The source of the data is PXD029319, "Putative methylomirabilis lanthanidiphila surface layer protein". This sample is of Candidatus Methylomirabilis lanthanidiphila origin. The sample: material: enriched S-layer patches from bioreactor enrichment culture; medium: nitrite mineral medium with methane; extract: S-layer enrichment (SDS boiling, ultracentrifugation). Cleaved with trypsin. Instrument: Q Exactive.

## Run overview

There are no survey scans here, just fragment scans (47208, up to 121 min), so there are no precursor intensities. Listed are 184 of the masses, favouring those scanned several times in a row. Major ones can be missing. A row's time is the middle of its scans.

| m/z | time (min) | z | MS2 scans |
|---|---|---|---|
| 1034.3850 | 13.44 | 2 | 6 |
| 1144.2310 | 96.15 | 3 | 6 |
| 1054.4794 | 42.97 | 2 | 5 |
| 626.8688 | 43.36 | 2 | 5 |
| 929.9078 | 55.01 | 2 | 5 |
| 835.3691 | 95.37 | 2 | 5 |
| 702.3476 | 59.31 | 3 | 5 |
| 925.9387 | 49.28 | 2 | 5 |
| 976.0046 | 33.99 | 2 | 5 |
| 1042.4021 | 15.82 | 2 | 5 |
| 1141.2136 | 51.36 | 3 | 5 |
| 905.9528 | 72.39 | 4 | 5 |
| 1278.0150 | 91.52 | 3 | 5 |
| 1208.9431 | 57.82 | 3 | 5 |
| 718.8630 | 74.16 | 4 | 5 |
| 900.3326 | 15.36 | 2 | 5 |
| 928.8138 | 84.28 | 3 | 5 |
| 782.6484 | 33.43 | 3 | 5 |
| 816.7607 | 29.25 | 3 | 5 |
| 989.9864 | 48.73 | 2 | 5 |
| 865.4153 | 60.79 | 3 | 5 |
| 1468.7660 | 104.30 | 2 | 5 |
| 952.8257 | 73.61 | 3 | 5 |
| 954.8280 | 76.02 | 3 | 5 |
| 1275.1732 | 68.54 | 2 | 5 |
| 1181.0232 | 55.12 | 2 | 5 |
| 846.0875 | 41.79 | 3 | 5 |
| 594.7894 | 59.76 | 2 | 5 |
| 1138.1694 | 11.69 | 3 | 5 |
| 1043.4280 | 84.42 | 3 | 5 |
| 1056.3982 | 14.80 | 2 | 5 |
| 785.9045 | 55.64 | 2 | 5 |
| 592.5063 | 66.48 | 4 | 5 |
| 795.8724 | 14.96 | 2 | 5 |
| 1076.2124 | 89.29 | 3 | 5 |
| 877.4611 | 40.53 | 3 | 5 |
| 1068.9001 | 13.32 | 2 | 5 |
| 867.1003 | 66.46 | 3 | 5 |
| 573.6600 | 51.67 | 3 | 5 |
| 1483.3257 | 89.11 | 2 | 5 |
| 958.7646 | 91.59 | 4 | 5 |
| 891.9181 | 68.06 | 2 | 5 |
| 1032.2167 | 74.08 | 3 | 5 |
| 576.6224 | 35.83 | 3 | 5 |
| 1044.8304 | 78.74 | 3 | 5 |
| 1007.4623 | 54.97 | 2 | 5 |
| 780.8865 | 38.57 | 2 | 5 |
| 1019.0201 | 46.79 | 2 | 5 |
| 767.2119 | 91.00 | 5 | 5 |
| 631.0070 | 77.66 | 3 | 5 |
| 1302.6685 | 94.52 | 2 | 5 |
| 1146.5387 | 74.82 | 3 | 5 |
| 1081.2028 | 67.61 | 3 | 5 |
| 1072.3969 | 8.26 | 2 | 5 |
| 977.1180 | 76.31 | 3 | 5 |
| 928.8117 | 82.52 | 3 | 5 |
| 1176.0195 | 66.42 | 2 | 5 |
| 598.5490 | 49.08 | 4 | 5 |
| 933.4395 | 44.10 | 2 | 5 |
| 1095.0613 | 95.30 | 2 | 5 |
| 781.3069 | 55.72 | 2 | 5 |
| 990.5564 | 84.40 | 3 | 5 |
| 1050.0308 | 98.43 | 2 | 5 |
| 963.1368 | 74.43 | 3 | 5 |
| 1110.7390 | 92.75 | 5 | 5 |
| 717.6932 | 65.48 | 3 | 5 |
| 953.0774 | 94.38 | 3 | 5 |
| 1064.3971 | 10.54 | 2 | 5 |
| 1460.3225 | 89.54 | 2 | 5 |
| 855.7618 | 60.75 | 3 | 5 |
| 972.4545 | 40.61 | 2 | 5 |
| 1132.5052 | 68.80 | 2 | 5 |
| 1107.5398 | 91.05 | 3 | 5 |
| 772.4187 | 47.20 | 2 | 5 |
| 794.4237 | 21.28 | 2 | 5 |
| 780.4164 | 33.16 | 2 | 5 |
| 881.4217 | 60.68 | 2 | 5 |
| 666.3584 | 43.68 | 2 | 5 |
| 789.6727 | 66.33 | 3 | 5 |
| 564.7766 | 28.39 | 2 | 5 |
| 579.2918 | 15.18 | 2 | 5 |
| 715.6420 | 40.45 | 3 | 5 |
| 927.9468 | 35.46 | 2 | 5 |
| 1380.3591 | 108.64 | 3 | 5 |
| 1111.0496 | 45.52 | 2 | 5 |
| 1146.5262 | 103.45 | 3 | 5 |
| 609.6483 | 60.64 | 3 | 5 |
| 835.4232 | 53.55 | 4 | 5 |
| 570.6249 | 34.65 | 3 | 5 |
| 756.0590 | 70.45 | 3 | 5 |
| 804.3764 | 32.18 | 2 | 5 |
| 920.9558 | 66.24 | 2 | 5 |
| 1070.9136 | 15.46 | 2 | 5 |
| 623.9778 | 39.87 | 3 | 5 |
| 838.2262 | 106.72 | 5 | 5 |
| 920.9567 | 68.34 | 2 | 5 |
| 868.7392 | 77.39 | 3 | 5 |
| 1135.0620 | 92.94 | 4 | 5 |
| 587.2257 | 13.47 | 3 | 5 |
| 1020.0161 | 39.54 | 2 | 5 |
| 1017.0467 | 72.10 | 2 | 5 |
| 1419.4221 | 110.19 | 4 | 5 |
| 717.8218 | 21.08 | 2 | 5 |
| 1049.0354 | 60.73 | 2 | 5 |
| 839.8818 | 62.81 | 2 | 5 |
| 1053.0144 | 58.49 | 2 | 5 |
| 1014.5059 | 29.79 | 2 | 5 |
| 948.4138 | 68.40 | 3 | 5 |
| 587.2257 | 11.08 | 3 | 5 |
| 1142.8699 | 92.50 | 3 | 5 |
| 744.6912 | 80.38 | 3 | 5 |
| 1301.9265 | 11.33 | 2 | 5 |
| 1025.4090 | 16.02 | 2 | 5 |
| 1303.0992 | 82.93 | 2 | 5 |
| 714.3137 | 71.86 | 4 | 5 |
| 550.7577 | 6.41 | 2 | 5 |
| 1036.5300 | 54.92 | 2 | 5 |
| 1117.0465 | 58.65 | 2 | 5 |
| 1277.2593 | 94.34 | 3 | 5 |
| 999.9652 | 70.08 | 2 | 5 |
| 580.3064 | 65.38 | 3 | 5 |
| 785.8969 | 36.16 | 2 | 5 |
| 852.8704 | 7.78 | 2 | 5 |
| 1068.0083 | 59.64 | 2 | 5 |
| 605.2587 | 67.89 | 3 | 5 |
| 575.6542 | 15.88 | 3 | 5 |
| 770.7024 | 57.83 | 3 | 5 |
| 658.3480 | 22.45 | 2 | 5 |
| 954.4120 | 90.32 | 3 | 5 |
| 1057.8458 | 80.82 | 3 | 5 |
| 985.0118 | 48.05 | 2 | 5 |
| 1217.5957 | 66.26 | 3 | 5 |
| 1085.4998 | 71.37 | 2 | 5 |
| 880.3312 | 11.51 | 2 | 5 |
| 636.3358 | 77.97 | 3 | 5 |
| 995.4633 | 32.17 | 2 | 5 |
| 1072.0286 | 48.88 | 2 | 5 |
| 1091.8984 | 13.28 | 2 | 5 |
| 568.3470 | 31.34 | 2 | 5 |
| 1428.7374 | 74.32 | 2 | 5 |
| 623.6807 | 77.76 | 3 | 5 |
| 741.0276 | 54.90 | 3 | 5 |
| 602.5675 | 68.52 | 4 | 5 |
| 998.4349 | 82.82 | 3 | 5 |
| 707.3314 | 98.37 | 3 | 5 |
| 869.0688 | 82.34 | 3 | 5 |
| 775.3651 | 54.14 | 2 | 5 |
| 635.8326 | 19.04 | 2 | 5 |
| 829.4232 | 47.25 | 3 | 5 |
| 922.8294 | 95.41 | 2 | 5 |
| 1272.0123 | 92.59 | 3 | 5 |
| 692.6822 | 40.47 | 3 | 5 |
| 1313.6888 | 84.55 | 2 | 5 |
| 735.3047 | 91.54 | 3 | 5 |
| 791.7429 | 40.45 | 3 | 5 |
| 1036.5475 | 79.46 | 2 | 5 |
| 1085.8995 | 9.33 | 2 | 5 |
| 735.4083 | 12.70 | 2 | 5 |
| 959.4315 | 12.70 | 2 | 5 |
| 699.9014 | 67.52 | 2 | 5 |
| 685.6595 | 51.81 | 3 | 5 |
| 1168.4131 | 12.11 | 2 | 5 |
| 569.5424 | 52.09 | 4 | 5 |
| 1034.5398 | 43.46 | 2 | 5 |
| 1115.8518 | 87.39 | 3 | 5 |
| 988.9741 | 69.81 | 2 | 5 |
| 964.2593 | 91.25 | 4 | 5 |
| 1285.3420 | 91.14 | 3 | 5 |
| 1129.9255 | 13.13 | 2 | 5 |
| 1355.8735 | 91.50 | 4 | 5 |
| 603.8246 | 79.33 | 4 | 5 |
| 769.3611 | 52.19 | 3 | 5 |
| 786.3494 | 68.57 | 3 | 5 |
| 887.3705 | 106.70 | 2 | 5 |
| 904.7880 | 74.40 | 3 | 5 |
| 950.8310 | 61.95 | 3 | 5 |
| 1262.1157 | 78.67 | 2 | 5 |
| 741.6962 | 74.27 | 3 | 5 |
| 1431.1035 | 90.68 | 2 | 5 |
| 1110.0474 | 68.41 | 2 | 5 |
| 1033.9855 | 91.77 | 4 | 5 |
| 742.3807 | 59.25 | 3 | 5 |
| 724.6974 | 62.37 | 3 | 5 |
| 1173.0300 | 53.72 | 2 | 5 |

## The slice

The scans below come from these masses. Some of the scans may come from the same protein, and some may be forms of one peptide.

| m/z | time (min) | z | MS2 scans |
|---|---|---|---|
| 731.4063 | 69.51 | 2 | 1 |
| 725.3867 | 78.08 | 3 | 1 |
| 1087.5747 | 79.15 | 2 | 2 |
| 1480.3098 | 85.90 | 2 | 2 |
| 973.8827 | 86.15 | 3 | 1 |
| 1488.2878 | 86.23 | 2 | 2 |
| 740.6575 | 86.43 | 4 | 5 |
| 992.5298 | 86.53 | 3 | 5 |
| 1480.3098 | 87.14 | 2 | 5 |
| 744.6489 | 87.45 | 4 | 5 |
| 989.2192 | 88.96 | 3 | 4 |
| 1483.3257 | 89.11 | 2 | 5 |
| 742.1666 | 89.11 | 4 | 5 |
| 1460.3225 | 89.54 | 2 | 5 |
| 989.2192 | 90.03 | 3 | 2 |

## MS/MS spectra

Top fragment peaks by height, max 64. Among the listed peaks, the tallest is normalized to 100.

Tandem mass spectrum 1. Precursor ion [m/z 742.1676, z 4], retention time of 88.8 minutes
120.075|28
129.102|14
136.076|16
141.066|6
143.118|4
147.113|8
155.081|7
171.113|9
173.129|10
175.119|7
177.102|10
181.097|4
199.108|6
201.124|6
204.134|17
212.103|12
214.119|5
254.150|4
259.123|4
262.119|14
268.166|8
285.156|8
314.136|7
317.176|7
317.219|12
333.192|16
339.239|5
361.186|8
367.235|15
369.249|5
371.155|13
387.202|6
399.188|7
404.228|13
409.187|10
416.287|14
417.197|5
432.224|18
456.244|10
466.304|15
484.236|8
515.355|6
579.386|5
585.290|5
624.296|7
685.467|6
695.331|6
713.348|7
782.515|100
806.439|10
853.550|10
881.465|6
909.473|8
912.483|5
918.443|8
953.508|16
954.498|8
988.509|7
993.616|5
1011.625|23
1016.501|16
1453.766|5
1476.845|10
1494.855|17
Interpretation: unidentified

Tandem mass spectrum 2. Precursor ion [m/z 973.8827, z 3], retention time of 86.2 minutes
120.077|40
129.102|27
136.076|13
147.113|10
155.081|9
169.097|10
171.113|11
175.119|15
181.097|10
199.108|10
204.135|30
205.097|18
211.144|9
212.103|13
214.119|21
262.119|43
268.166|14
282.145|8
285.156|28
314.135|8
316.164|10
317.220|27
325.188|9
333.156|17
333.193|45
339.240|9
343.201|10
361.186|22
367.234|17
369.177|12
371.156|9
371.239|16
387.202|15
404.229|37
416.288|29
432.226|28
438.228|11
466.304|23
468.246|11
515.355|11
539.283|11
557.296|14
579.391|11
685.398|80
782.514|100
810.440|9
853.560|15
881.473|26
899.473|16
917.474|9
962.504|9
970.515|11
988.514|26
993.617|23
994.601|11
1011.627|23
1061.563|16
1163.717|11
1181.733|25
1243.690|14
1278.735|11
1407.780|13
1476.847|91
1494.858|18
Interpretation: FGGVAPTTSVALGTALPTD[Dehydrated]GIGTAPGLVVIGK (fair) / FGGVAPTTSVALGTALPT[Dehydrated]DGIGTAPGLVVIGK (speculative) / FGGVAPTTSVALGT[Dehydrated]ALPTDGIGTAPGLVVIGK (speculative)
The peaks do not settle the modification site.
Fragment assignments (best match): 147.113 is y1; 204.135 is y2; 317.220 is y3; 416.288 is y4; 515.355 is y5; 782.514 is y8; 853.560 is y9; 1011.627 is y11; 1181.733 is y13; 1278.735 is y14; 1476.847 is y16; 205.097 is b2; 262.119 is b3; 361.186 is b4; 432.226 is b5; 917.474 is b10; 988.514 is b11; 129.102 is y1-18; 993.617 is y11-18; 994.601 is y11-17; 1163.717 is y13-18; 899.473 is b10-18; 333.193 is a4; 404.229 is a5; 155.081 is int PG; 169.097 is int AP; 171.113 is int VA; 181.097 is int PT-18; 199.108 is int PT; 211.144 is int LP; 214.119 is int GGV; 268.166 is int VAP; 285.156 is int GGVA; 325.188 is int GVAP; 343.201 is int ALGT; 367.234 is int PGLV; 369.177 is int TD[Dehydrated]GI; 466.304 is int PGLVV; 557.296 is int PTTSVA; 579.391 is int PGLVVI

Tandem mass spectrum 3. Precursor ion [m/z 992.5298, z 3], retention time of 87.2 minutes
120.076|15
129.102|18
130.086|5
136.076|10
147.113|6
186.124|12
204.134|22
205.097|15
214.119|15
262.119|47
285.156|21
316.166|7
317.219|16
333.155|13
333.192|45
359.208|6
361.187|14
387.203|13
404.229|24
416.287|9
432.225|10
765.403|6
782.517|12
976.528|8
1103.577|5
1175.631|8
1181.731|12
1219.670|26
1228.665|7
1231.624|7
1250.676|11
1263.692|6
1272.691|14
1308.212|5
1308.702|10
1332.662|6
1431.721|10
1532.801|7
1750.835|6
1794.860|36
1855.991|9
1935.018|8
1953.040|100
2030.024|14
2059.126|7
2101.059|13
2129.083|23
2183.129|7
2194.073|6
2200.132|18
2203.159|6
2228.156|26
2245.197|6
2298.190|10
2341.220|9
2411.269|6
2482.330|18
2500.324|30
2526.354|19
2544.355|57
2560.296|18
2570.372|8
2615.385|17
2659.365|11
Interpretation: FGGVAPTTSVALGTALPTDGIGTAPGLVVIGK, carrying a calcium ion in place of two protons (+37.947 Da) at an undetermined site (tentative)
Fragment assignments: 147.113 is y1; 204.134 is y2; 317.219 is y3; 416.287 is y4; 782.517 is y8; 1181.731 is y13; 1532.801 is y16; 2059.126 is y22; 2245.197 is y24; 2544.355 is y27; 1272.691 is y27(2+); 2615.385 is y28; 1308.212 is y28(2+); 205.097 is b2; 262.119 is b3; 361.187 is b4; 432.225 is b5; 1794.860 is b19; 2194.073 is b24; 2560.296 is b28; 2659.365 is b29; 129.102 is y1-18; 130.086 is y1-17; 186.124 is y2-18; 2526.354 is y27-18; 333.192 is a4; 404.229 is a5; 214.119 is int GGV; 285.156 is int GGVA; 1308.702 is y28(2+) 13C

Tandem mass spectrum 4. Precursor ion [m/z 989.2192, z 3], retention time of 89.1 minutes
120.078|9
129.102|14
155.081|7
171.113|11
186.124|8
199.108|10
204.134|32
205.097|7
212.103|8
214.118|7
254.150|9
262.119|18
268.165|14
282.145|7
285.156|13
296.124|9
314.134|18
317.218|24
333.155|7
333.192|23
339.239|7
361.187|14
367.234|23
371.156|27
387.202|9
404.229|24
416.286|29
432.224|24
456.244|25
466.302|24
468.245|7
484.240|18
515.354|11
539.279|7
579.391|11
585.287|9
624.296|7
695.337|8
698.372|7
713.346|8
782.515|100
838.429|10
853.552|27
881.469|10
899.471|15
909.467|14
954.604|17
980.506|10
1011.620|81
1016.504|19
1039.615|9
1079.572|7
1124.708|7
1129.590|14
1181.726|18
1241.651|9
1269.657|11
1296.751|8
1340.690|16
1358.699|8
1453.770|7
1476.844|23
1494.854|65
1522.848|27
Interpretation: FGGVAPTTS[Formyl]VALGTALPTDGIGTAPGLVVIGK (speculative) / FGGVAPT[Formyl]TSVALGTALPTDGIGTAPGLVVIGK (speculative) / FGGVAPTT[Formyl]SVALGTALPTDGIGTAPGLVVIGK (speculative)
The peaks do not settle the modification site.
Fragment assignments (best match): 204.134 is y2; 317.218 is y3; 416.286 is y4; 515.354 is y5; 782.515 is y8; 853.552 is y9; 954.604 is y10; 1011.620 is y11; 1124.708 is y12; 1181.726 is y13; 1296.751 is y14; 1494.854 is y16; 205.097 is b2; 262.119 is b3; 361.187 is b4; 432.224 is b5; 1016.504 is b11; 1129.590 is b12; 1358.699 is b15; 129.102 is y1-18; 186.124 is y2-18; 1476.844 is y16-18; 1269.657 is b14-18; 1340.690 is b15-18; 1453.770 is b16-18; 333.192 is a4; 404.229 is a5; 155.081 is int PG; 171.113 is int VA; 199.108 is int PT; 214.118 is int GGV; 268.165 is int VAP; 285.156 is int GGVA; 296.124 is int PTD-18; 314.134 is int PTD; 367.234 is int PGLV; 371.156 is int PTDG; 466.302 is int PGLVV; 484.240 is int PTDGI; 579.391 is int PGLVVI; 585.287 is int PTTS[Formyl]VA

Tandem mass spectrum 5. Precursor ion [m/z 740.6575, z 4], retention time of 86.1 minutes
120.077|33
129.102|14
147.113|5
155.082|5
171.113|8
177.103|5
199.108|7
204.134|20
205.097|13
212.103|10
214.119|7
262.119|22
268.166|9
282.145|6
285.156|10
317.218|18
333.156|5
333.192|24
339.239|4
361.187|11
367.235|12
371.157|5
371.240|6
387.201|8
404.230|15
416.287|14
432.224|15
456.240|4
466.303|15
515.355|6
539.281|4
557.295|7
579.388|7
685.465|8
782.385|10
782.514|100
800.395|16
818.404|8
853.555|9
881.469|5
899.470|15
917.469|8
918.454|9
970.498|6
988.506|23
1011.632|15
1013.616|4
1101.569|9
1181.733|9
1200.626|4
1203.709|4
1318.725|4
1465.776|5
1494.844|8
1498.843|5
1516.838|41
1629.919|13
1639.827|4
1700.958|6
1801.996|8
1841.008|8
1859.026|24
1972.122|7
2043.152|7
Interpretation: FGGVAPTTSVALGTALPTDGIGTAPGLVVIGK with a sodium ion in place of a proton (+21.982 Da); the site is not settled (good)
Fragment assignments: 147.113 is y1; 204.134 is y2; 317.218 is y3; 416.287 is y4; 515.355 is y5; 685.465 is y7; 782.514 is y8; 853.555 is y9; 1181.733 is y13; 1318.725 is y14; 1516.838 is y16; 1629.919 is y17; 1700.958 is y18; 1801.996 is y19; 1859.026 is y20; 1972.122 is y21; 2043.152 is y22; 205.097 is b2; 262.119 is b3; 361.187 is b4; 432.224 is b5; 818.404 is b9; 917.469 is b10; 988.506 is b11; 129.102 is y1-18; 1841.008 is y20-18; 800.395 is b9-18; 899.470 is b10-18; 970.498 is b11-18; 177.103 is a2; 333.192 is a4; 404.230 is a5; 155.082 is int PG; 171.113 is int VA; 199.108 is int PT; 214.119 is int GGV; 268.166 is int VAP; 285.156 is int GGVA; 367.235 is int PGLV; 466.303 is int PGLVV; 557.295 is int PTTSVA; 579.388 is int PGLVVI

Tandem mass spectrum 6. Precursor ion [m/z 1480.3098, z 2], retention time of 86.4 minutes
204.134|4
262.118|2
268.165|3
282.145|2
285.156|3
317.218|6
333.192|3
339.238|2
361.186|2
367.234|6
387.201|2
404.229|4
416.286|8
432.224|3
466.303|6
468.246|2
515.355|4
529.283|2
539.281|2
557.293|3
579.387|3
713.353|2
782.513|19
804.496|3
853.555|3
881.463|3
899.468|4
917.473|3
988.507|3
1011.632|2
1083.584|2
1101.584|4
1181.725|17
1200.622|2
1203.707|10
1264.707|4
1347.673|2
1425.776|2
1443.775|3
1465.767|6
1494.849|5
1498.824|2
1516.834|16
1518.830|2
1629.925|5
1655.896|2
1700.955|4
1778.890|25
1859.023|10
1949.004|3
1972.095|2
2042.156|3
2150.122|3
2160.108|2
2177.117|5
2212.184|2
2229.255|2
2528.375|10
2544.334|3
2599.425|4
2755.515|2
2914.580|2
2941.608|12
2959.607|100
Same neutral mass as scan 5, in a different charge state and at about the same time. Recurring here: scan 5's y8, y9, y13, y16, y17, y18, y20 and y21.
Interpretation: FGGVAPTTSVALGTALPTDGIGTAPGLVVIGK plus a sodium ion in place of a proton (+21.982 Da), site not determined (good)
Fragment assignments: 204.134 is y2; 317.218 is y3; 416.286 is y4; 515.355 is y5; 782.513 is y8; 853.555 is y9; 1181.725 is y13; 1516.834 is y16; 1629.925 is y17; 1700.955 is y18; 1859.023 is y20; 1972.095 is y21; 2229.255 is y24; 2528.375 is y27; 1264.707 is y27(2+); 2599.425 is y28; 2755.515 is y30; 262.118 is b3; 361.186 is b4; 432.224 is b5; 529.283 is b6; 917.473 is b10; 988.507 is b11; 1101.584 is b12; 1443.775 is b16; 1778.890 is b19; 1949.004 is b21; 2544.334 is b28; 1498.824 is y16-18; 899.468 is b10-18; 1083.584 is b12-18; 1425.776 is b16-18; 2160.108 is b24-18; 333.192 is a4; 404.229 is a5; 2959.607 is precursor; 268.165 is int VAP; 285.156 is int GGVA; 367.234 is int PGLV; 466.303 is int PGLVV; 557.293 is int PTTSVA; 579.387 is int PGLVVI

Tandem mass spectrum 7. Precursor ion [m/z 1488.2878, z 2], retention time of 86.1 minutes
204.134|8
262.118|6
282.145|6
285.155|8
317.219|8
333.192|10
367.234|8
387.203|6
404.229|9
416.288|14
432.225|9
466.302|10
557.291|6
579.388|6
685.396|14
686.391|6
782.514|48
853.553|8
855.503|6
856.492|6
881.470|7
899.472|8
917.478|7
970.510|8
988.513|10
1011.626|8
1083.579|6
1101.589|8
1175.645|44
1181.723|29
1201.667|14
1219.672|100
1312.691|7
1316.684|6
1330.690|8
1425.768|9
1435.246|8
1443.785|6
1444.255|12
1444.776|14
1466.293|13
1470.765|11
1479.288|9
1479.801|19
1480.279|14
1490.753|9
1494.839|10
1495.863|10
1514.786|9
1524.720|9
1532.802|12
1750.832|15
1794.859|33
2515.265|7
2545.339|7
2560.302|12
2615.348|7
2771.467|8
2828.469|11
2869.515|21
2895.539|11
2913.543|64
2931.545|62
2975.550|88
Relative to scan 6, this peptide measures about 15.96 Da heavier. Shared peaks include scan 6's b12, b16, y2, y3, y4, y8, y9 and y13. Moved by the same mass: scan 6's b19 to 1794.859, b28 to 2560.302, y16 to 1532.802, y30 to 2771.467.
Interpretation: FGGVAPTTSVALGTALPTDGIGTAPGLVVIGK with a calcium ion in place of two protons (+37.947 Da) (unlocalised) (good)
Fragment assignments: 204.134 is y2; 317.219 is y3; 416.288 is y4; 782.514 is y8; 853.553 is y9; 1011.626 is y11; 1181.723 is y13; 1532.802 is y16; 2771.467 is y30; 262.118 is b3; 432.225 is b5; 917.478 is b10; 988.513 is b11; 1101.589 is b12; 1330.690 is b15; 1443.785 is b16; 1794.859 is b19; 2560.302 is b28; 1316.684 is y14-18; 1514.786 is y16-18; 899.472 is b10-18; 970.510 is b11-18; 1083.579 is b12-18; 1312.691 is b15-18; 1425.768 is b16-18; 404.229 is a5; 1479.288 is precursor-18(2+); 285.155 is int GGVA; 367.234 is int PGLV; 466.302 is int PGLVV; 557.291 is int PTTSVA; 579.388 is int PGLVVI; 1479.801 is precursor-18(2+) 13C

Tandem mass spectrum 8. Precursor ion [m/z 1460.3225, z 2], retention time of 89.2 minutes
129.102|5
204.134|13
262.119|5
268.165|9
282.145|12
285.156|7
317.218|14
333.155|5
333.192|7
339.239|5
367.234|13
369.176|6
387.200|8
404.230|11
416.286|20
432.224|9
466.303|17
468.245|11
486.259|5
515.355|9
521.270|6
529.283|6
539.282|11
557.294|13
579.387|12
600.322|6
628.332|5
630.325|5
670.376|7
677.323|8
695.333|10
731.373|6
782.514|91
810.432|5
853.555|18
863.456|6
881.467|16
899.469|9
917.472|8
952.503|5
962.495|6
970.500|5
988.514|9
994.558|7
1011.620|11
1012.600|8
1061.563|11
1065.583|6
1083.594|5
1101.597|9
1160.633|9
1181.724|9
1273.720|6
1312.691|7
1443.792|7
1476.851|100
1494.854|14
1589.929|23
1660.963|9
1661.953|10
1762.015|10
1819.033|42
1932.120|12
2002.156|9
Interpretation: FGGVAPTTSVALGTALPTD[Dehydrated]GIGTAPGLVVIGK (tentative) / FGGVAPTTSVALGTALPT[Dehydrated]DGIGTAPGLVVIGK (tentative)
The peaks do not settle the modification site.
Fragment assignments (best match): 204.134 is y2; 317.218 is y3; 416.286 is y4; 515.355 is y5; 782.514 is y8; 853.555 is y9; 1011.620 is y11; 1181.724 is y13; 1476.851 is y16; 1589.929 is y17; 1660.963 is y18; 1762.015 is y19; 1819.033 is y20; 1932.120 is y21; 262.119 is b3; 432.224 is b5; 630.325 is b7; 731.373 is b8; 917.472 is b10; 988.514 is b11; 1101.597 is b12; 1443.792 is b16; 129.102 is y1-18; 899.469 is b10-18; 970.500 is b11-18; 1312.691 is b15-18; 404.230 is a5; 268.165 is int VAP; 285.156 is int GGVA; 367.234 is int PGLV; 369.176 is int TD[Dehydrated]GI; 466.303 is int PGLVV; 486.259 is int PTTSV; 557.294 is int PTTSVA; 579.387 is int PGLVVI; 1661.953 is y18 13C

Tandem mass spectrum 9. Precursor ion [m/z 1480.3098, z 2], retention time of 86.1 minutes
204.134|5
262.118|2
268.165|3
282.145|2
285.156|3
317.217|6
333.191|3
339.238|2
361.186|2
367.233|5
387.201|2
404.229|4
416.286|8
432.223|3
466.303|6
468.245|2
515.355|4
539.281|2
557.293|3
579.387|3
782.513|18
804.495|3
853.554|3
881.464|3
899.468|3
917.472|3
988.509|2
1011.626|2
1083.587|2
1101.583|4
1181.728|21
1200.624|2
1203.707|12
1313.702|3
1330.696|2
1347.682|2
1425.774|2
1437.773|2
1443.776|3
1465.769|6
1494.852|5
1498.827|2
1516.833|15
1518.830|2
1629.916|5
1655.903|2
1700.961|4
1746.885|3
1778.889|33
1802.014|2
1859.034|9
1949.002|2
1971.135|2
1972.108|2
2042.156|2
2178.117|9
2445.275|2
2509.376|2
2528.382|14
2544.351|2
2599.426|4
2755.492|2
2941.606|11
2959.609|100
Same precursor as scan 6 and at about the same time. Shared peaks include that scan's y16, y17, y18, y20, y21, y27, y28 and y30.
Interpretation: FGGVAPTTSVALGTALPTDGIGTAPGLVVIGK with a sodium ion in place of a proton (+21.982 Da); the site is not settled (good)
Fragment assignments: 204.134 is y2; 317.217 is y3; 416.286 is y4; 515.355 is y5; 782.513 is y8; 853.554 is y9; 1011.626 is y11; 1181.728 is y13; 1516.833 is y16; 1629.916 is y17; 1700.961 is y18; 1802.014 is y19; 1859.034 is y20; 1972.108 is y21; 2528.382 is y27; 2599.426 is y28; 2755.492 is y30; 262.118 is b3; 361.186 is b4; 432.223 is b5; 917.472 is b10; 988.509 is b11; 1101.583 is b12; 1330.696 is b15; 1443.776 is b16; 1778.889 is b19; 1949.002 is b21; 2178.117 is b24; 2445.275 is b27; 2544.351 is b28; 1498.827 is y16-18; 899.468 is b10-18; 1083.587 is b12-18; 1425.774 is b16-18; 333.191 is a4; 404.229 is a5; 2959.609 is precursor; 268.165 is int VAP; 285.156 is int GGVA; 367.233 is int PGLV; 466.303 is int PGLVV; 557.293 is int PTTSVA; 579.387 is int PGLVVI

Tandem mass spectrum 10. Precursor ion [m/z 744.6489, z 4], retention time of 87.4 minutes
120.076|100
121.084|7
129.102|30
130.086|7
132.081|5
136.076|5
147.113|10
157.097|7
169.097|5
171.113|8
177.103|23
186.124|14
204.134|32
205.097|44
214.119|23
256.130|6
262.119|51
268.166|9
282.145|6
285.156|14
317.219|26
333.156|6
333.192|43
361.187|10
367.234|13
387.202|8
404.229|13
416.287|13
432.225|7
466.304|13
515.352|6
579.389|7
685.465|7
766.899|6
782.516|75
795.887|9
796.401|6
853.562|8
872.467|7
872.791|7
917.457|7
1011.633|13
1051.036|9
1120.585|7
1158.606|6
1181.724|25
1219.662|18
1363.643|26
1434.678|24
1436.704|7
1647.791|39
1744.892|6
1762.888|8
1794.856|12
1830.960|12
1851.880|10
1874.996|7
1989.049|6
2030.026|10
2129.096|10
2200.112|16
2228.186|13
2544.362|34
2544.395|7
The same neutral mass as scan 7, at another charge. The peaks in common include that scan's b5, b19, y2, y3, y4, y8, y9 and y13.
Interpretation: FGGVAPTTSVALGTALPTDGIGTAPGLVVIGK with a calcium ion in place of two protons (+37.947 Da); the site is not settled (good)
Fragment assignments: 147.113 is y1; 204.134 is y2; 317.219 is y3; 416.287 is y4; 515.352 is y5; 685.465 is y7; 782.516 is y8; 853.562 is y9; 1181.724 is y13; 766.899 is y16(2+); 1874.996 is y20; 2544.362 is y27; 205.097 is b2; 262.119 is b3; 361.187 is b4; 432.225 is b5; 1158.606 is b13; 1794.856 is b19; 1851.880 is b20; 129.102 is y1-18; 130.086 is y1-17; 186.124 is y2-18; 2228.186 is y24-17; 177.103 is a2; 333.192 is a4; 404.229 is a5; 157.097 is int GV; 169.097 is int AP; 171.113 is int VA; 214.119 is int GGV; 268.166 is int VAP; 285.156 is int GGVA; 367.234 is int PGLV; 466.304 is int PGLVV; 579.389 is int PGLVVI

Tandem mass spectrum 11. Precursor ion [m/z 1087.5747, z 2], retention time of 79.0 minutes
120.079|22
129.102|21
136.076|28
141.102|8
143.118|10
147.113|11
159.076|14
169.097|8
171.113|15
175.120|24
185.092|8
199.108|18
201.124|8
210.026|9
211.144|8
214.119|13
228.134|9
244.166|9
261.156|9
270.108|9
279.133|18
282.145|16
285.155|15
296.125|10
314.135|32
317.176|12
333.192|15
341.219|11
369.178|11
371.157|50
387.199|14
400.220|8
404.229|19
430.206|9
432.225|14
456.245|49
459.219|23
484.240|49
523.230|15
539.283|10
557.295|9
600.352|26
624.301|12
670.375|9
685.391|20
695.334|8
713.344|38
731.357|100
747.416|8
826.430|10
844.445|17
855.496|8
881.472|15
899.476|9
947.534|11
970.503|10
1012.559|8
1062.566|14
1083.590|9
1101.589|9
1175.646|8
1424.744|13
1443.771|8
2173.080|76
Compared with scan 5, this peptide measures about 785.47 Da lighter. Recurring here: scan 5's b5. Shifted by that mass: that scan's y16 to 731.357 (y8 here), y17 to 844.445 (y9 here).
Interpretation: FGGVAPTTSVALGTALPTDGIGTA (tentative)
Fragment assignments: 731.357 is y8; 844.445 is y9; 432.225 is b5; 1101.589 is b12; 1443.771 is b16; 400.220 is y5-18; 713.344 is y8-18; 826.430 is y9-18; 899.476 is b10-18; 970.503 is b11-18; 1083.590 is b12-18; 404.229 is a5; 214.119 is int GGV; 228.134 is int GVA; 285.155 is int GGVA; 296.125 is int PTD-18; 314.135 is int PTD; 341.219 is int VALG; 371.157 is int PTDG; 484.240 is int PTDGI; 557.295 is int PTTSVA; 120.079 is immonium F

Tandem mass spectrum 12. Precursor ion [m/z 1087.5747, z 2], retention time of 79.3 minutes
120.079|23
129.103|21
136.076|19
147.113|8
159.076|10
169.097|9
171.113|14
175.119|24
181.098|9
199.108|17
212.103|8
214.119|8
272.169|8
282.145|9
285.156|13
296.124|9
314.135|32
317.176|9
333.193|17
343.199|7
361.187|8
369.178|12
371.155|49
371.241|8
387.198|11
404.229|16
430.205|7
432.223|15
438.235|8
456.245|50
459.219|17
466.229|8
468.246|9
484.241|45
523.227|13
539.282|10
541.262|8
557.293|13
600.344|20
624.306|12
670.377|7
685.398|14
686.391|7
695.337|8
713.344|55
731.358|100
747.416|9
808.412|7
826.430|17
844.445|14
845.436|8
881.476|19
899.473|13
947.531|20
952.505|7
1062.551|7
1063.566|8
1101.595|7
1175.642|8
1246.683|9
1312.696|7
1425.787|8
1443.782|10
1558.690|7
Against scan 5, the neutral mass is about 785.47 Da lighter. Shared peaks include that scan's b4 and b5. Shifted by that mass: that scan's y17 to 844.445 (y9 here).
Interpretation: FGGVAPTTSVALGTALPTDGIGTA (good)
Fragment assignments: 844.445 is y9; 361.187 is b4; 432.223 is b5; 1101.595 is b12; 1443.782 is b16; 343.199 is y4-18; 713.344 is y8-18; 826.430 is y9-18; 1312.696 is b15-18; 1425.787 is b16-18; 333.193 is a4; 404.229 is a5; 214.119 is int GGV; 285.156 is int GGVA; 296.124 is int PTD-18; 314.135 is int PTD; 371.155 is int PTDG; 484.241 is int PTDGI; 541.262 is int PTDGIG; 557.293 is int PTTSVA; 120.079 is immonium F

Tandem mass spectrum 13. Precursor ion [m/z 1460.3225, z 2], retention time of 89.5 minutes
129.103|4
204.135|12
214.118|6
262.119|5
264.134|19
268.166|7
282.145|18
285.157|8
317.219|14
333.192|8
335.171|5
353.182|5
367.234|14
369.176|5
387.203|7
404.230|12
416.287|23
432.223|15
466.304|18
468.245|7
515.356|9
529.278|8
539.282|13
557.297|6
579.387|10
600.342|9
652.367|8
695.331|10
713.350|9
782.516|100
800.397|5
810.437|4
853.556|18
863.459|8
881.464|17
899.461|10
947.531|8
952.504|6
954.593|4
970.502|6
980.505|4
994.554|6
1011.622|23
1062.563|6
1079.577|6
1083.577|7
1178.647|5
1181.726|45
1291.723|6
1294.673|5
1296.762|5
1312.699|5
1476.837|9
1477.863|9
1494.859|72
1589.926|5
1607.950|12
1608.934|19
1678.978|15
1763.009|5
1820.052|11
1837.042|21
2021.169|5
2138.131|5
Interpretation: FGGVAPTTS[Dehydrated]VALGTALPTDGIGTAPGLVVIGK (speculative) / FGGVAPT[Dehydrated]TSVALGTALPTDGIGTAPGLVVIGK (speculative) / FGGVAPTT[Dehydrated]SVALGTALPTDGIGTAPGLVVIGK (speculative)
The peaks do not settle the modification site.
Fragment assignments (best match): 204.135 is y2; 317.219 is y3; 416.287 is y4; 515.356 is y5; 782.516 is y8; 853.556 is y9; 954.593 is y10; 1011.622 is y11; 1181.726 is y13; 1296.762 is y14; 1494.859 is y16; 1607.950 is y17; 1678.978 is y18; 1837.042 is y20; 2021.169 is y22; 262.119 is b3; 432.223 is b5; 529.278 is b6; 800.397 is b9; 899.461 is b10; 970.502 is b11; 1083.577 is b12; 1312.699 is b15; 2138.131 is b24; 129.103 is y1-18; 1476.837 is y16-18; 1589.926 is y17-18; 1763.009 is y19-17; 881.464 is b10-18; 1294.673 is b15-18; 404.230 is a5; 214.118 is int GGV; 268.166 is int VAP; 285.157 is int GGVA; 367.234 is int PGLV; 369.176 is int PTTS[Dehydrated]; 466.304 is int PGLVV; 468.245 is int PTTS[Dehydrated]V; 539.282 is int PTTS[Dehydrated]VA; 579.387 is int PGLVVI

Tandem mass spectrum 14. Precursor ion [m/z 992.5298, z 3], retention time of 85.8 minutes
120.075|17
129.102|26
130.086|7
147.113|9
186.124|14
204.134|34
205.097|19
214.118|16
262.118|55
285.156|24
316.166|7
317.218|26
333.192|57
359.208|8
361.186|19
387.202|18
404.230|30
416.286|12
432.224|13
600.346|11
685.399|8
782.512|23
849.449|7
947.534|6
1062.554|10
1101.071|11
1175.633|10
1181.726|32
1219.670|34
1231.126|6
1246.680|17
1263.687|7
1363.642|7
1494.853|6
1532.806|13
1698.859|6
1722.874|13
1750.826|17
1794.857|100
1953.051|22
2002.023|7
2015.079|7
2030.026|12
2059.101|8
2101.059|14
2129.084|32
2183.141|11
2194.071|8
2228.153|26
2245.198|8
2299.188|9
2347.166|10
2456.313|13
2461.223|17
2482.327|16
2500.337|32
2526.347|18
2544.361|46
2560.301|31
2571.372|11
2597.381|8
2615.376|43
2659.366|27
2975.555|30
Interpretation: FGGVAPTTSVALGTALPTDGIGTAPGLVVIGK with a calcium ion in place of two protons (+37.947 Da); the site is not settled (tentative)
Fragment assignments: 147.113 is y1; 204.134 is y2; 317.218 is y3; 416.286 is y4; 782.512 is y8; 1181.726 is y13; 1532.806 is y16; 2059.101 is y22; 2245.198 is y24; 2544.361 is y27; 2615.376 is y28; 205.097 is b2; 262.118 is b3; 361.186 is b4; 432.224 is b5; 1794.857 is b19; 2194.071 is b24; 2461.223 is b27; 2560.301 is b28; 2659.366 is b29; 129.102 is y1-18; 130.086 is y1-17; 186.124 is y2-18; 2526.347 is y27-18; 1263.687 is y27-18(2+); 2597.381 is y28-18; 333.192 is a4; 404.230 is a5; 214.118 is int GGV; 285.156 is int GGVA

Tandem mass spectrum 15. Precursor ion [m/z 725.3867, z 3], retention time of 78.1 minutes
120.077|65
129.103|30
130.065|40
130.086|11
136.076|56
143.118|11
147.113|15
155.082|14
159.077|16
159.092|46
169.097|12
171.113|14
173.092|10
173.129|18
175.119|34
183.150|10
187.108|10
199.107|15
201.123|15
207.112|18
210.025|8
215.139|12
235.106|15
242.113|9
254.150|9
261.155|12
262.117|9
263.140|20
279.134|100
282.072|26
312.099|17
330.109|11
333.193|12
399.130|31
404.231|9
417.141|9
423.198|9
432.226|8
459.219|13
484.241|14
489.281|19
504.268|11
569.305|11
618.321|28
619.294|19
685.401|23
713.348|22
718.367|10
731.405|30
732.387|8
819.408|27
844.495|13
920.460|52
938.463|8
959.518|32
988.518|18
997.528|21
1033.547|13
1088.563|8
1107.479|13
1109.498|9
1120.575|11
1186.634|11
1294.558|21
Relative to scan 5, the neutral mass is about 785.46 Da lighter. Shared peaks include scan 5's b3, b5 and b11. Shifted by that mass: that scan's y21 to 1186.634 (y13 here).
Interpretation: FGGVAPTTSVALGTALPTDGIGTA (tentative)
Fragment assignments: 1186.634 is y13; 262.117 is b3; 432.226 is b5; 988.518 is b11; 173.092 is y2-18; 713.348 is b8-18; 404.231 is a5

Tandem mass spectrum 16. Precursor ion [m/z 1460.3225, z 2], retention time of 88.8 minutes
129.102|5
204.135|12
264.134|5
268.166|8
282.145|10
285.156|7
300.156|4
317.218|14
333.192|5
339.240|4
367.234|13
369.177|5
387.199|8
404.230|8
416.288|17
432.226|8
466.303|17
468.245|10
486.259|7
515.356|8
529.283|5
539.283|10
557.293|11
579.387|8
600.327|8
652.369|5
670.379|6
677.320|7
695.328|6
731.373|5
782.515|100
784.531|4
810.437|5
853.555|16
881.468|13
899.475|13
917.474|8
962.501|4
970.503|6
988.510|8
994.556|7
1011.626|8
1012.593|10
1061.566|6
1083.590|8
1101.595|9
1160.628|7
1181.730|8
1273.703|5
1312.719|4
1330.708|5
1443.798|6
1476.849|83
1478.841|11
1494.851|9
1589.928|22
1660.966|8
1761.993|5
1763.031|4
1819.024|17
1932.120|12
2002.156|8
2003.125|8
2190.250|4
Interpretation: FGGVAPTTSVALGTALPTD[Dehydrated]GIGTAPGLVVIGK (tentative) / FGGVAPTTSVALGTALPT[Dehydrated]DGIGTAPGLVVIGK (tentative)
The peaks do not settle the modification site.
Fragment assignments (best match): 204.135 is y2; 317.218 is y3; 416.288 is y4; 515.356 is y5; 782.515 is y8; 853.555 is y9; 1011.626 is y11; 1181.730 is y13; 1476.849 is y16; 1589.928 is y17; 1660.966 is y18; 1819.024 is y20; 1932.120 is y21; 432.226 is b5; 529.283 is b6; 731.373 is b8; 917.474 is b10; 988.510 is b11; 1101.595 is b12; 1330.708 is b15; 1443.798 is b16; 129.102 is y1-18; 970.503 is b11-18; 1083.590 is b12-18; 404.230 is a5; 268.166 is int VAP; 282.145 is int PTT-18; 285.156 is int GGVA; 300.156 is int PTT; 367.234 is int PGLV; 369.177 is int TD[Dehydrated]GI; 466.303 is int PGLVV; 486.259 is int PTTSV; 557.293 is int PTTSVA; 579.387 is int PGLVVI

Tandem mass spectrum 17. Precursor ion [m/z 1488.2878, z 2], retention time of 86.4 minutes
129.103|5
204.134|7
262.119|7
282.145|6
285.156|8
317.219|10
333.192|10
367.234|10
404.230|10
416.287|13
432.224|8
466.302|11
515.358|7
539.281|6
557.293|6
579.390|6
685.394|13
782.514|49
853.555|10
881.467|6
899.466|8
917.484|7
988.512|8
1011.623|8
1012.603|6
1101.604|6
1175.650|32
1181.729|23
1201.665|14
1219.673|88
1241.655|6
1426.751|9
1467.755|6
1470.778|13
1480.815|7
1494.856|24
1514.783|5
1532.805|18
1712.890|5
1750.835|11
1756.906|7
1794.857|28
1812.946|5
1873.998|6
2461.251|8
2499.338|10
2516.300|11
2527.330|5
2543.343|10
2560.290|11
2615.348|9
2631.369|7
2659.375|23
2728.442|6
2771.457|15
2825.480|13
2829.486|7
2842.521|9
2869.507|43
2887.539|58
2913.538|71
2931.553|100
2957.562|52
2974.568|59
The same precursor as scan 7 and at about the same time. Recurring here: scan 7's y3, y4, y8, y9, y11, y13, y16 and y30.
Interpretation: FGGVAPTTSVALGTALPTDGIGTAPGLVVIGK with a calcium ion in place of two protons (+37.947 Da); the site is not settled (good)
Fragment assignments: 204.134 is y2; 317.219 is y3; 416.287 is y4; 515.358 is y5; 782.514 is y8; 853.555 is y9; 1011.623 is y11; 1181.729 is y13; 1532.805 is y16; 2771.457 is y30; 262.119 is b3; 432.224 is b5; 917.484 is b10; 988.512 is b11; 1101.604 is b12; 1794.857 is b19; 2461.251 is b27; 2560.290 is b28; 2659.375 is b29; 2829.486 is b31; 129.103 is y1-18; 1514.783 is y16-18; 2527.330 is y27-17; 899.466 is b10-18; 1241.655 is b14-18; 404.230 is a5; 2631.369 is a29; 285.156 is int GGVA; 367.234 is int PGLV; 466.302 is int PGLVV; 557.293 is int PTTSVA; 579.390 is int PGLVVI

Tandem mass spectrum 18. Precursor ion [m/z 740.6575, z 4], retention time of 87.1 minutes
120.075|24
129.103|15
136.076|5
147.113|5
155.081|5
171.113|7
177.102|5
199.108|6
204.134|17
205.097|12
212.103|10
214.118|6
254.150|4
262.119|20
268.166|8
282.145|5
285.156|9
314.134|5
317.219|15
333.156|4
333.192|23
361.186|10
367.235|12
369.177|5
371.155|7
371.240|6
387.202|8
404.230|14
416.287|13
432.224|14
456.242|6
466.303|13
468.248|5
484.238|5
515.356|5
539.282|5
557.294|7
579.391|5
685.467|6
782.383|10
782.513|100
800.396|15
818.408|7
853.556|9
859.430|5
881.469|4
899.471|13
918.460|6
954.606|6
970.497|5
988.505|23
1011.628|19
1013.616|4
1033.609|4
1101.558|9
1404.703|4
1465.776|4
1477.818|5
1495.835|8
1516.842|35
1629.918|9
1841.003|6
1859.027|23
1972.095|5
Same precursor as scan 5. Shared peaks include that scan's y5, y7, y8, y9, y16, y17, y20 and y21.
Interpretation: FGGVAPTTSVALGTALPTDGIGTAPGLVVIGK and a sodium ion in place of a proton (+21.982 Da), position not fixed by the fragments (good)
Fragment assignments: 147.113 is y1; 204.134 is y2; 317.219 is y3; 416.287 is y4; 515.356 is y5; 685.467 is y7; 782.513 is y8; 853.556 is y9; 954.606 is y10; 1011.628 is y11; 1516.842 is y16; 1629.918 is y17; 1859.027 is y20; 1972.095 is y21; 205.097 is b2; 262.119 is b3; 361.186 is b4; 432.224 is b5; 818.408 is b9; 988.505 is b11; 129.103 is y1-18; 1841.003 is y20-18; 800.396 is b9-18; 899.471 is b10-18; 970.497 is b11-18; 177.102 is a2; 333.192 is a4; 404.230 is a5; 155.081 is int PG; 171.113 is int VA; 199.108 is int PT; 214.118 is int GGV; 268.166 is int VAP; 285.156 is int GGVA; 367.235 is int PGLV; 466.303 is int PGLVV; 557.294 is int PTTSVA; 579.391 is int PGLVVI

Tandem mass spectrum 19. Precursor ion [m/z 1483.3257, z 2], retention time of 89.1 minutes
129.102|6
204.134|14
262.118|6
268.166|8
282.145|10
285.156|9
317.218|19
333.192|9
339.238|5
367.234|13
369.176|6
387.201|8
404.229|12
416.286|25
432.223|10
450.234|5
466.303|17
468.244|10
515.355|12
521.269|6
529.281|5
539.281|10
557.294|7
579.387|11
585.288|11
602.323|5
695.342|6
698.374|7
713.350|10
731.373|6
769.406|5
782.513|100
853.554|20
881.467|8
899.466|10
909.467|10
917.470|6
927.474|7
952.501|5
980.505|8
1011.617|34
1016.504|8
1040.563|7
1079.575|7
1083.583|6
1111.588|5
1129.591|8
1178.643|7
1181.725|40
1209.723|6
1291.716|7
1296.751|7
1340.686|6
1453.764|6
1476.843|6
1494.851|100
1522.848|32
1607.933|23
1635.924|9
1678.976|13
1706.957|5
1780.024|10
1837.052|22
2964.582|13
Interpretation: not identified

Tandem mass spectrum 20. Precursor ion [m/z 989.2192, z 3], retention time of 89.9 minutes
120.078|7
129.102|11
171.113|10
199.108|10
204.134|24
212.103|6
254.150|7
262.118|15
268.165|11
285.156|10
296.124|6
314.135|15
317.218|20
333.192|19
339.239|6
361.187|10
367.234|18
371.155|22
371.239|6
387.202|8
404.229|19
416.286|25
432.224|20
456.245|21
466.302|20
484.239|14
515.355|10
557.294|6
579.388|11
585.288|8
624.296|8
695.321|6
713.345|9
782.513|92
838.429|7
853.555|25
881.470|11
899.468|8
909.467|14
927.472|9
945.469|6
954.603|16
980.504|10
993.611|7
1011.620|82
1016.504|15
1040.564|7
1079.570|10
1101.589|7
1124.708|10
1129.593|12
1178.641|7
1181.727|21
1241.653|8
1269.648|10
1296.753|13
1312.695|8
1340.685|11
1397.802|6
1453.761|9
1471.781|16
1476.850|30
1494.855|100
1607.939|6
Interpretation: FGGVAPTTS[Formyl]VALGTALPTDGIGTAPGLVVIGK (speculative) / FGGVAPT[Formyl]TSVALGTALPTDGIGTAPGLVVIGK (speculative) / FGGVAPTT[Formyl]SVALGTALPTDGIGTAPGLVVIGK (speculative)
The peaks do not settle the modification site.
Fragment assignments (best match): 204.134 is y2; 317.218 is y3; 416.286 is y4; 515.355 is y5; 782.513 is y8; 853.555 is y9; 954.603 is y10; 1011.620 is y11; 1124.708 is y12; 1181.727 is y13; 1296.753 is y14; 1397.802 is y15; 1494.855 is y16; 1607.939 is y17; 262.118 is b3; 361.187 is b4; 432.224 is b5; 945.469 is b10; 1016.504 is b11; 1129.593 is b12; 1471.781 is b16; 129.102 is y1-18; 993.611 is y11-18; 1476.850 is y16-18; 1269.648 is b14-18; 1340.685 is b15-18; 1453.761 is b16-18; 333.192 is a4; 404.229 is a5; 1101.589 is a12; 171.113 is int VA; 199.108 is int PT; 268.165 is int VAP; 285.156 is int GGVA; 296.124 is int PTD-18; 314.135 is int PTD; 367.234 is int PGLV; 371.155 is int PTDG; 466.302 is int PGLVV; 484.239 is int PTDGI; 579.388 is int PGLVVI; 585.288 is int PTTS[Formyl]VA

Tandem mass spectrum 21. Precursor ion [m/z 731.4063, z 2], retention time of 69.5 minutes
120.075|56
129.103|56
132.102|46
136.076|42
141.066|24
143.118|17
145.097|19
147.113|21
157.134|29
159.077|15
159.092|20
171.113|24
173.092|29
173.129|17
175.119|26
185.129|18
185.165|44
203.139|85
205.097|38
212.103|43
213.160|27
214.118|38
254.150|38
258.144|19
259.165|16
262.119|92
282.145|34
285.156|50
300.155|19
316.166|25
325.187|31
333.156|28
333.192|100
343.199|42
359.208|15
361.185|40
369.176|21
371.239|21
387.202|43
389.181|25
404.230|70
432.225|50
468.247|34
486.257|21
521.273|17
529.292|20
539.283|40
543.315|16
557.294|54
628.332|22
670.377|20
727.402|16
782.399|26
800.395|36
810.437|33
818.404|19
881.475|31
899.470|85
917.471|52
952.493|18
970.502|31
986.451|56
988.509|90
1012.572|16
Relative to scan 5, the neutral mass is about 1497.80 Da lighter. The peaks in common include that scan's b2, b3, b4, b5, b9, b10 and b11.
Interpretation: FGGVAPTTSVALGTAL (firm)
Fragment assignments: 132.102 is y1; 203.139 is y2; 205.097 is b2; 262.119 is b3; 361.185 is b4; 432.225 is b5; 818.404 is b9; 917.471 is b10; 988.509 is b11; 185.129 is y2-18; 343.199 is y4-18; 1012.572 is y11-18; 800.395 is b9-18; 899.470 is b10-18; 970.502 is b11-18; 333.192 is a4; 404.230 is a5; 214.118 is int GGV; 258.144 is int SVA; 282.145 is int PTT-18; 285.156 is int GGVA; 300.155 is int PTT; 325.187 is int GVAP; 486.257 is int PTTSV; 557.294 is int PTTSVA

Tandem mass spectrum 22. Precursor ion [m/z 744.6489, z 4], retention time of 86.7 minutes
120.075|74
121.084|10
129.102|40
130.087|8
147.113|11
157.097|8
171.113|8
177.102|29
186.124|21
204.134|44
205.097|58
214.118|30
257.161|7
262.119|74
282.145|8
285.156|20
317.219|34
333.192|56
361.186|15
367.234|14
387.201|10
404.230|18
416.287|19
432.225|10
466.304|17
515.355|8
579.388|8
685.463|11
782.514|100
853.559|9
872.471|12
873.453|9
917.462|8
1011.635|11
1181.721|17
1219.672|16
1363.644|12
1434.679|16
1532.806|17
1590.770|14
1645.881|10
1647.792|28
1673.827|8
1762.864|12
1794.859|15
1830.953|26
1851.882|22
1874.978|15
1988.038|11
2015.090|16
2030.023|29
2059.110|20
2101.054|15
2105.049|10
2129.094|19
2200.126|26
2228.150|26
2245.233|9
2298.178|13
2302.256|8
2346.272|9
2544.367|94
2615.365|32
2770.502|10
Same precursor as scan 10. Shared peaks include scan 10's y4, y5, y7, y8, y9, y13, y20 and y27.
Interpretation: FGGVAPTTSVALGTALPTDGIGTAPGLVVIGK, carrying a calcium ion in place of two protons (+37.947 Da) at an undetermined site (good)
Fragment assignments: 147.113 is y1; 204.134 is y2; 317.219 is y3; 416.287 is y4; 515.355 is y5; 685.463 is y7; 782.514 is y8; 853.559 is y9; 1181.721 is y13; 1532.806 is y16; 1645.881 is y17; 1874.978 is y20; 2059.110 is y22; 2245.233 is y24; 2346.272 is y25; 2544.367 is y27; 2615.365 is y28; 205.097 is b2; 262.119 is b3; 361.186 is b4; 432.225 is b5; 917.462 is b10; 1794.859 is b19; 1851.882 is b20; 129.102 is y1-18; 130.087 is y1-17; 186.124 is y2-18; 2105.049 is b23-18; 177.102 is a2; 333.192 is a4; 404.230 is a5; 157.097 is int GV; 171.113 is int VA; 214.118 is int GGV; 285.156 is int GGVA; 367.234 is int PGLV; 466.304 is int PGLVV; 579.388 is int PGLVVI

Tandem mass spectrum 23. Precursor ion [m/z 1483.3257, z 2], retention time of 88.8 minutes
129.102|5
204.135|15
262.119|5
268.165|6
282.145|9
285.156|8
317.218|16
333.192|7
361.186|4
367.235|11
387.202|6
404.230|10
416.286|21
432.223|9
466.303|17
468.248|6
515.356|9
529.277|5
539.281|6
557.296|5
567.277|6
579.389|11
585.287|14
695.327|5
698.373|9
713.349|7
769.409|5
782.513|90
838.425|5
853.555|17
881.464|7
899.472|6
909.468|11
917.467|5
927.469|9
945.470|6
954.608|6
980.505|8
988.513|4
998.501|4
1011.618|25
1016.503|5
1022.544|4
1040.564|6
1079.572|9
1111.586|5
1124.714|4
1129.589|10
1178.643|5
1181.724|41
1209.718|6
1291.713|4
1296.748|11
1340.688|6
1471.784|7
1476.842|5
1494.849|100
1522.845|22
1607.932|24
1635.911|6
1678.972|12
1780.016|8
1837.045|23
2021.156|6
Compared with scan 6, this peptide measures about 6.03 Da heavier. Shared peaks include that scan's b6, y2, y3, y4, y5, y8, y9 and y13.
Interpretation: FGGVAPTTS[Formyl]VALGTALPTDGIGTAPGLVVIGK (tentative) / FGGVAPT[Formyl]TSVALGTALPTDGIGTAPGLVVIGK (speculative) / FGGVAPTT[Formyl]SVALGTALPTDGIGTAPGLVVIGK (speculative)
The peaks do not settle the modification site.
Fragment assignments (best match): 204.135 is y2; 317.218 is y3; 416.286 is y4; 515.356 is y5; 782.513 is y8; 853.555 is y9; 954.608 is y10; 1011.618 is y11; 1124.714 is y12; 1181.724 is y13; 1296.748 is y14; 1494.849 is y16; 1607.932 is y17; 1678.972 is y18; 1780.016 is y19; 1837.045 is y20; 2021.156 is y22; 262.119 is b3; 361.186 is b4; 432.223 is b5; 529.277 is b6; 945.470 is b10; 1016.503 is b11; 1129.589 is b12; 1471.784 is b16; 129.102 is y1-18; 1476.842 is y16-18; 998.501 is b11-18; 1111.586 is b12-18; 1340.688 is b15-18; 333.192 is a4; 404.230 is a5; 917.467 is a10; 988.513 is a11; 268.165 is int VAP; 285.156 is int GGVA; 367.235 is int PGLV; 466.303 is int PGLVV; 579.389 is int PGLVVI; 585.287 is int PTTS[Formyl]VA

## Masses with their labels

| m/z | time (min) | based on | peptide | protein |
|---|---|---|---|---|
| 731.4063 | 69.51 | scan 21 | FGGVAPTTSVALGTAL | IPTL-CTERM protein sorting domain-containing protein (A0A564ZIL9) |
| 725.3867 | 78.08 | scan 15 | FGGVAPTTSVALGTALPTDGIGTA (uncertain) | IPTL-CTERM protein sorting domain-containing protein (A0A564ZIL9), if the peptide is right |
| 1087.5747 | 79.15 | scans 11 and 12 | FGGVAPTTSVALGTALPTDGIGTA | IPTL-CTERM protein sorting domain-containing protein (A0A564ZIL9) |
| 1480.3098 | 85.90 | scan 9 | FGGVAPTTSVALGTALPTDGIGTAPGLVVIGK and a sodium ion in place of a proton (+21.982 Da), position not fixed by the fragments | IPTL-CTERM protein sorting domain-containing protein (A0A564ZIL9) |
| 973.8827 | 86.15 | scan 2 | FGGVAPTTSVALGTALPTD[Dehydrated]GIGTAPGLVVIGK (site uncertain) | IPTL-CTERM protein sorting domain-containing protein (A0A564ZIL9) |
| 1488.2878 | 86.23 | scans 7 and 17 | FGGVAPTTSVALGTALPTDGIGTAPGLVVIGK and a calcium ion in place of two protons (+37.947 Da), position not fixed by the fragments | IPTL-CTERM protein sorting domain-containing protein (A0A564ZIL9) |
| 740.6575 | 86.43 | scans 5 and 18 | FGGVAPTTSVALGTALPTDGIGTAPGLVVIGK with a sodium ion in place of a proton (+21.982 Da) (unlocalised) | IPTL-CTERM protein sorting domain-containing protein (A0A564ZIL9) |
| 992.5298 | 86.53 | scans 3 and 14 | FGGVAPTTSVALGTALPTDGIGTAPGLVVIGK with a calcium ion in place of two protons (+37.947 Da); the site is not settled (only a guess) | IPTL-CTERM protein sorting domain-containing protein (A0A564ZIL9), if the peptide is right |
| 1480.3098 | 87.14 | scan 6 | FGGVAPTTSVALGTALPTDGIGTAPGLVVIGK + a sodium ion in place of a proton (+21.982 Da) (site open) | IPTL-CTERM protein sorting domain-containing protein (A0A564ZIL9) |
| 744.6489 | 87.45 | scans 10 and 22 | FGGVAPTTSVALGTALPTDGIGTAPGLVVIGK + a calcium ion in place of two protons (+37.947 Da) (site open) | IPTL-CTERM protein sorting domain-containing protein (A0A564ZIL9) |
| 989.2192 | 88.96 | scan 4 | FGGVAPTTS[Formyl]VALGTALPTDGIGTAPGLVVIGK (site uncertain) | IPTL-CTERM protein sorting domain-containing protein (A0A564ZIL9) |
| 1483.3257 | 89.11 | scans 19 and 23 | FGGVAPTTS[Formyl]VALGTALPTDGIGTAPGLVVIGK (site uncertain) | IPTL-CTERM protein sorting domain-containing protein (A0A564ZIL9) |
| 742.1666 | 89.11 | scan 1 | not assigned | - |
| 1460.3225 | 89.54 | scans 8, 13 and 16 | FGGVAPTTSVALGTALPTD[Dehydrated]GIGTAPGLVVIGK (site uncertain) | IPTL-CTERM protein sorting domain-containing protein (A0A564ZIL9) |
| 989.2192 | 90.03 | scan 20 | FGGVAPTTS[Formyl]VALGTALPTDGIGTAPGLVVIGK (site uncertain) | IPTL-CTERM protein sorting domain-containing protein (A0A564ZIL9) |

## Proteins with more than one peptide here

- Scans 2, 4, 5, 6, 7, 8, 9, 10, 12, 13, 16, 17, 18, 20, 21, 22 and 23: 3 peptides of IPTL-CTERM protein sorting domain-containing protein (MELA_00855, A0A564ZIL9). These scans cover residues 174-205 of its 316 residues. Scans 3, 11, 14 and 15 may belong here too.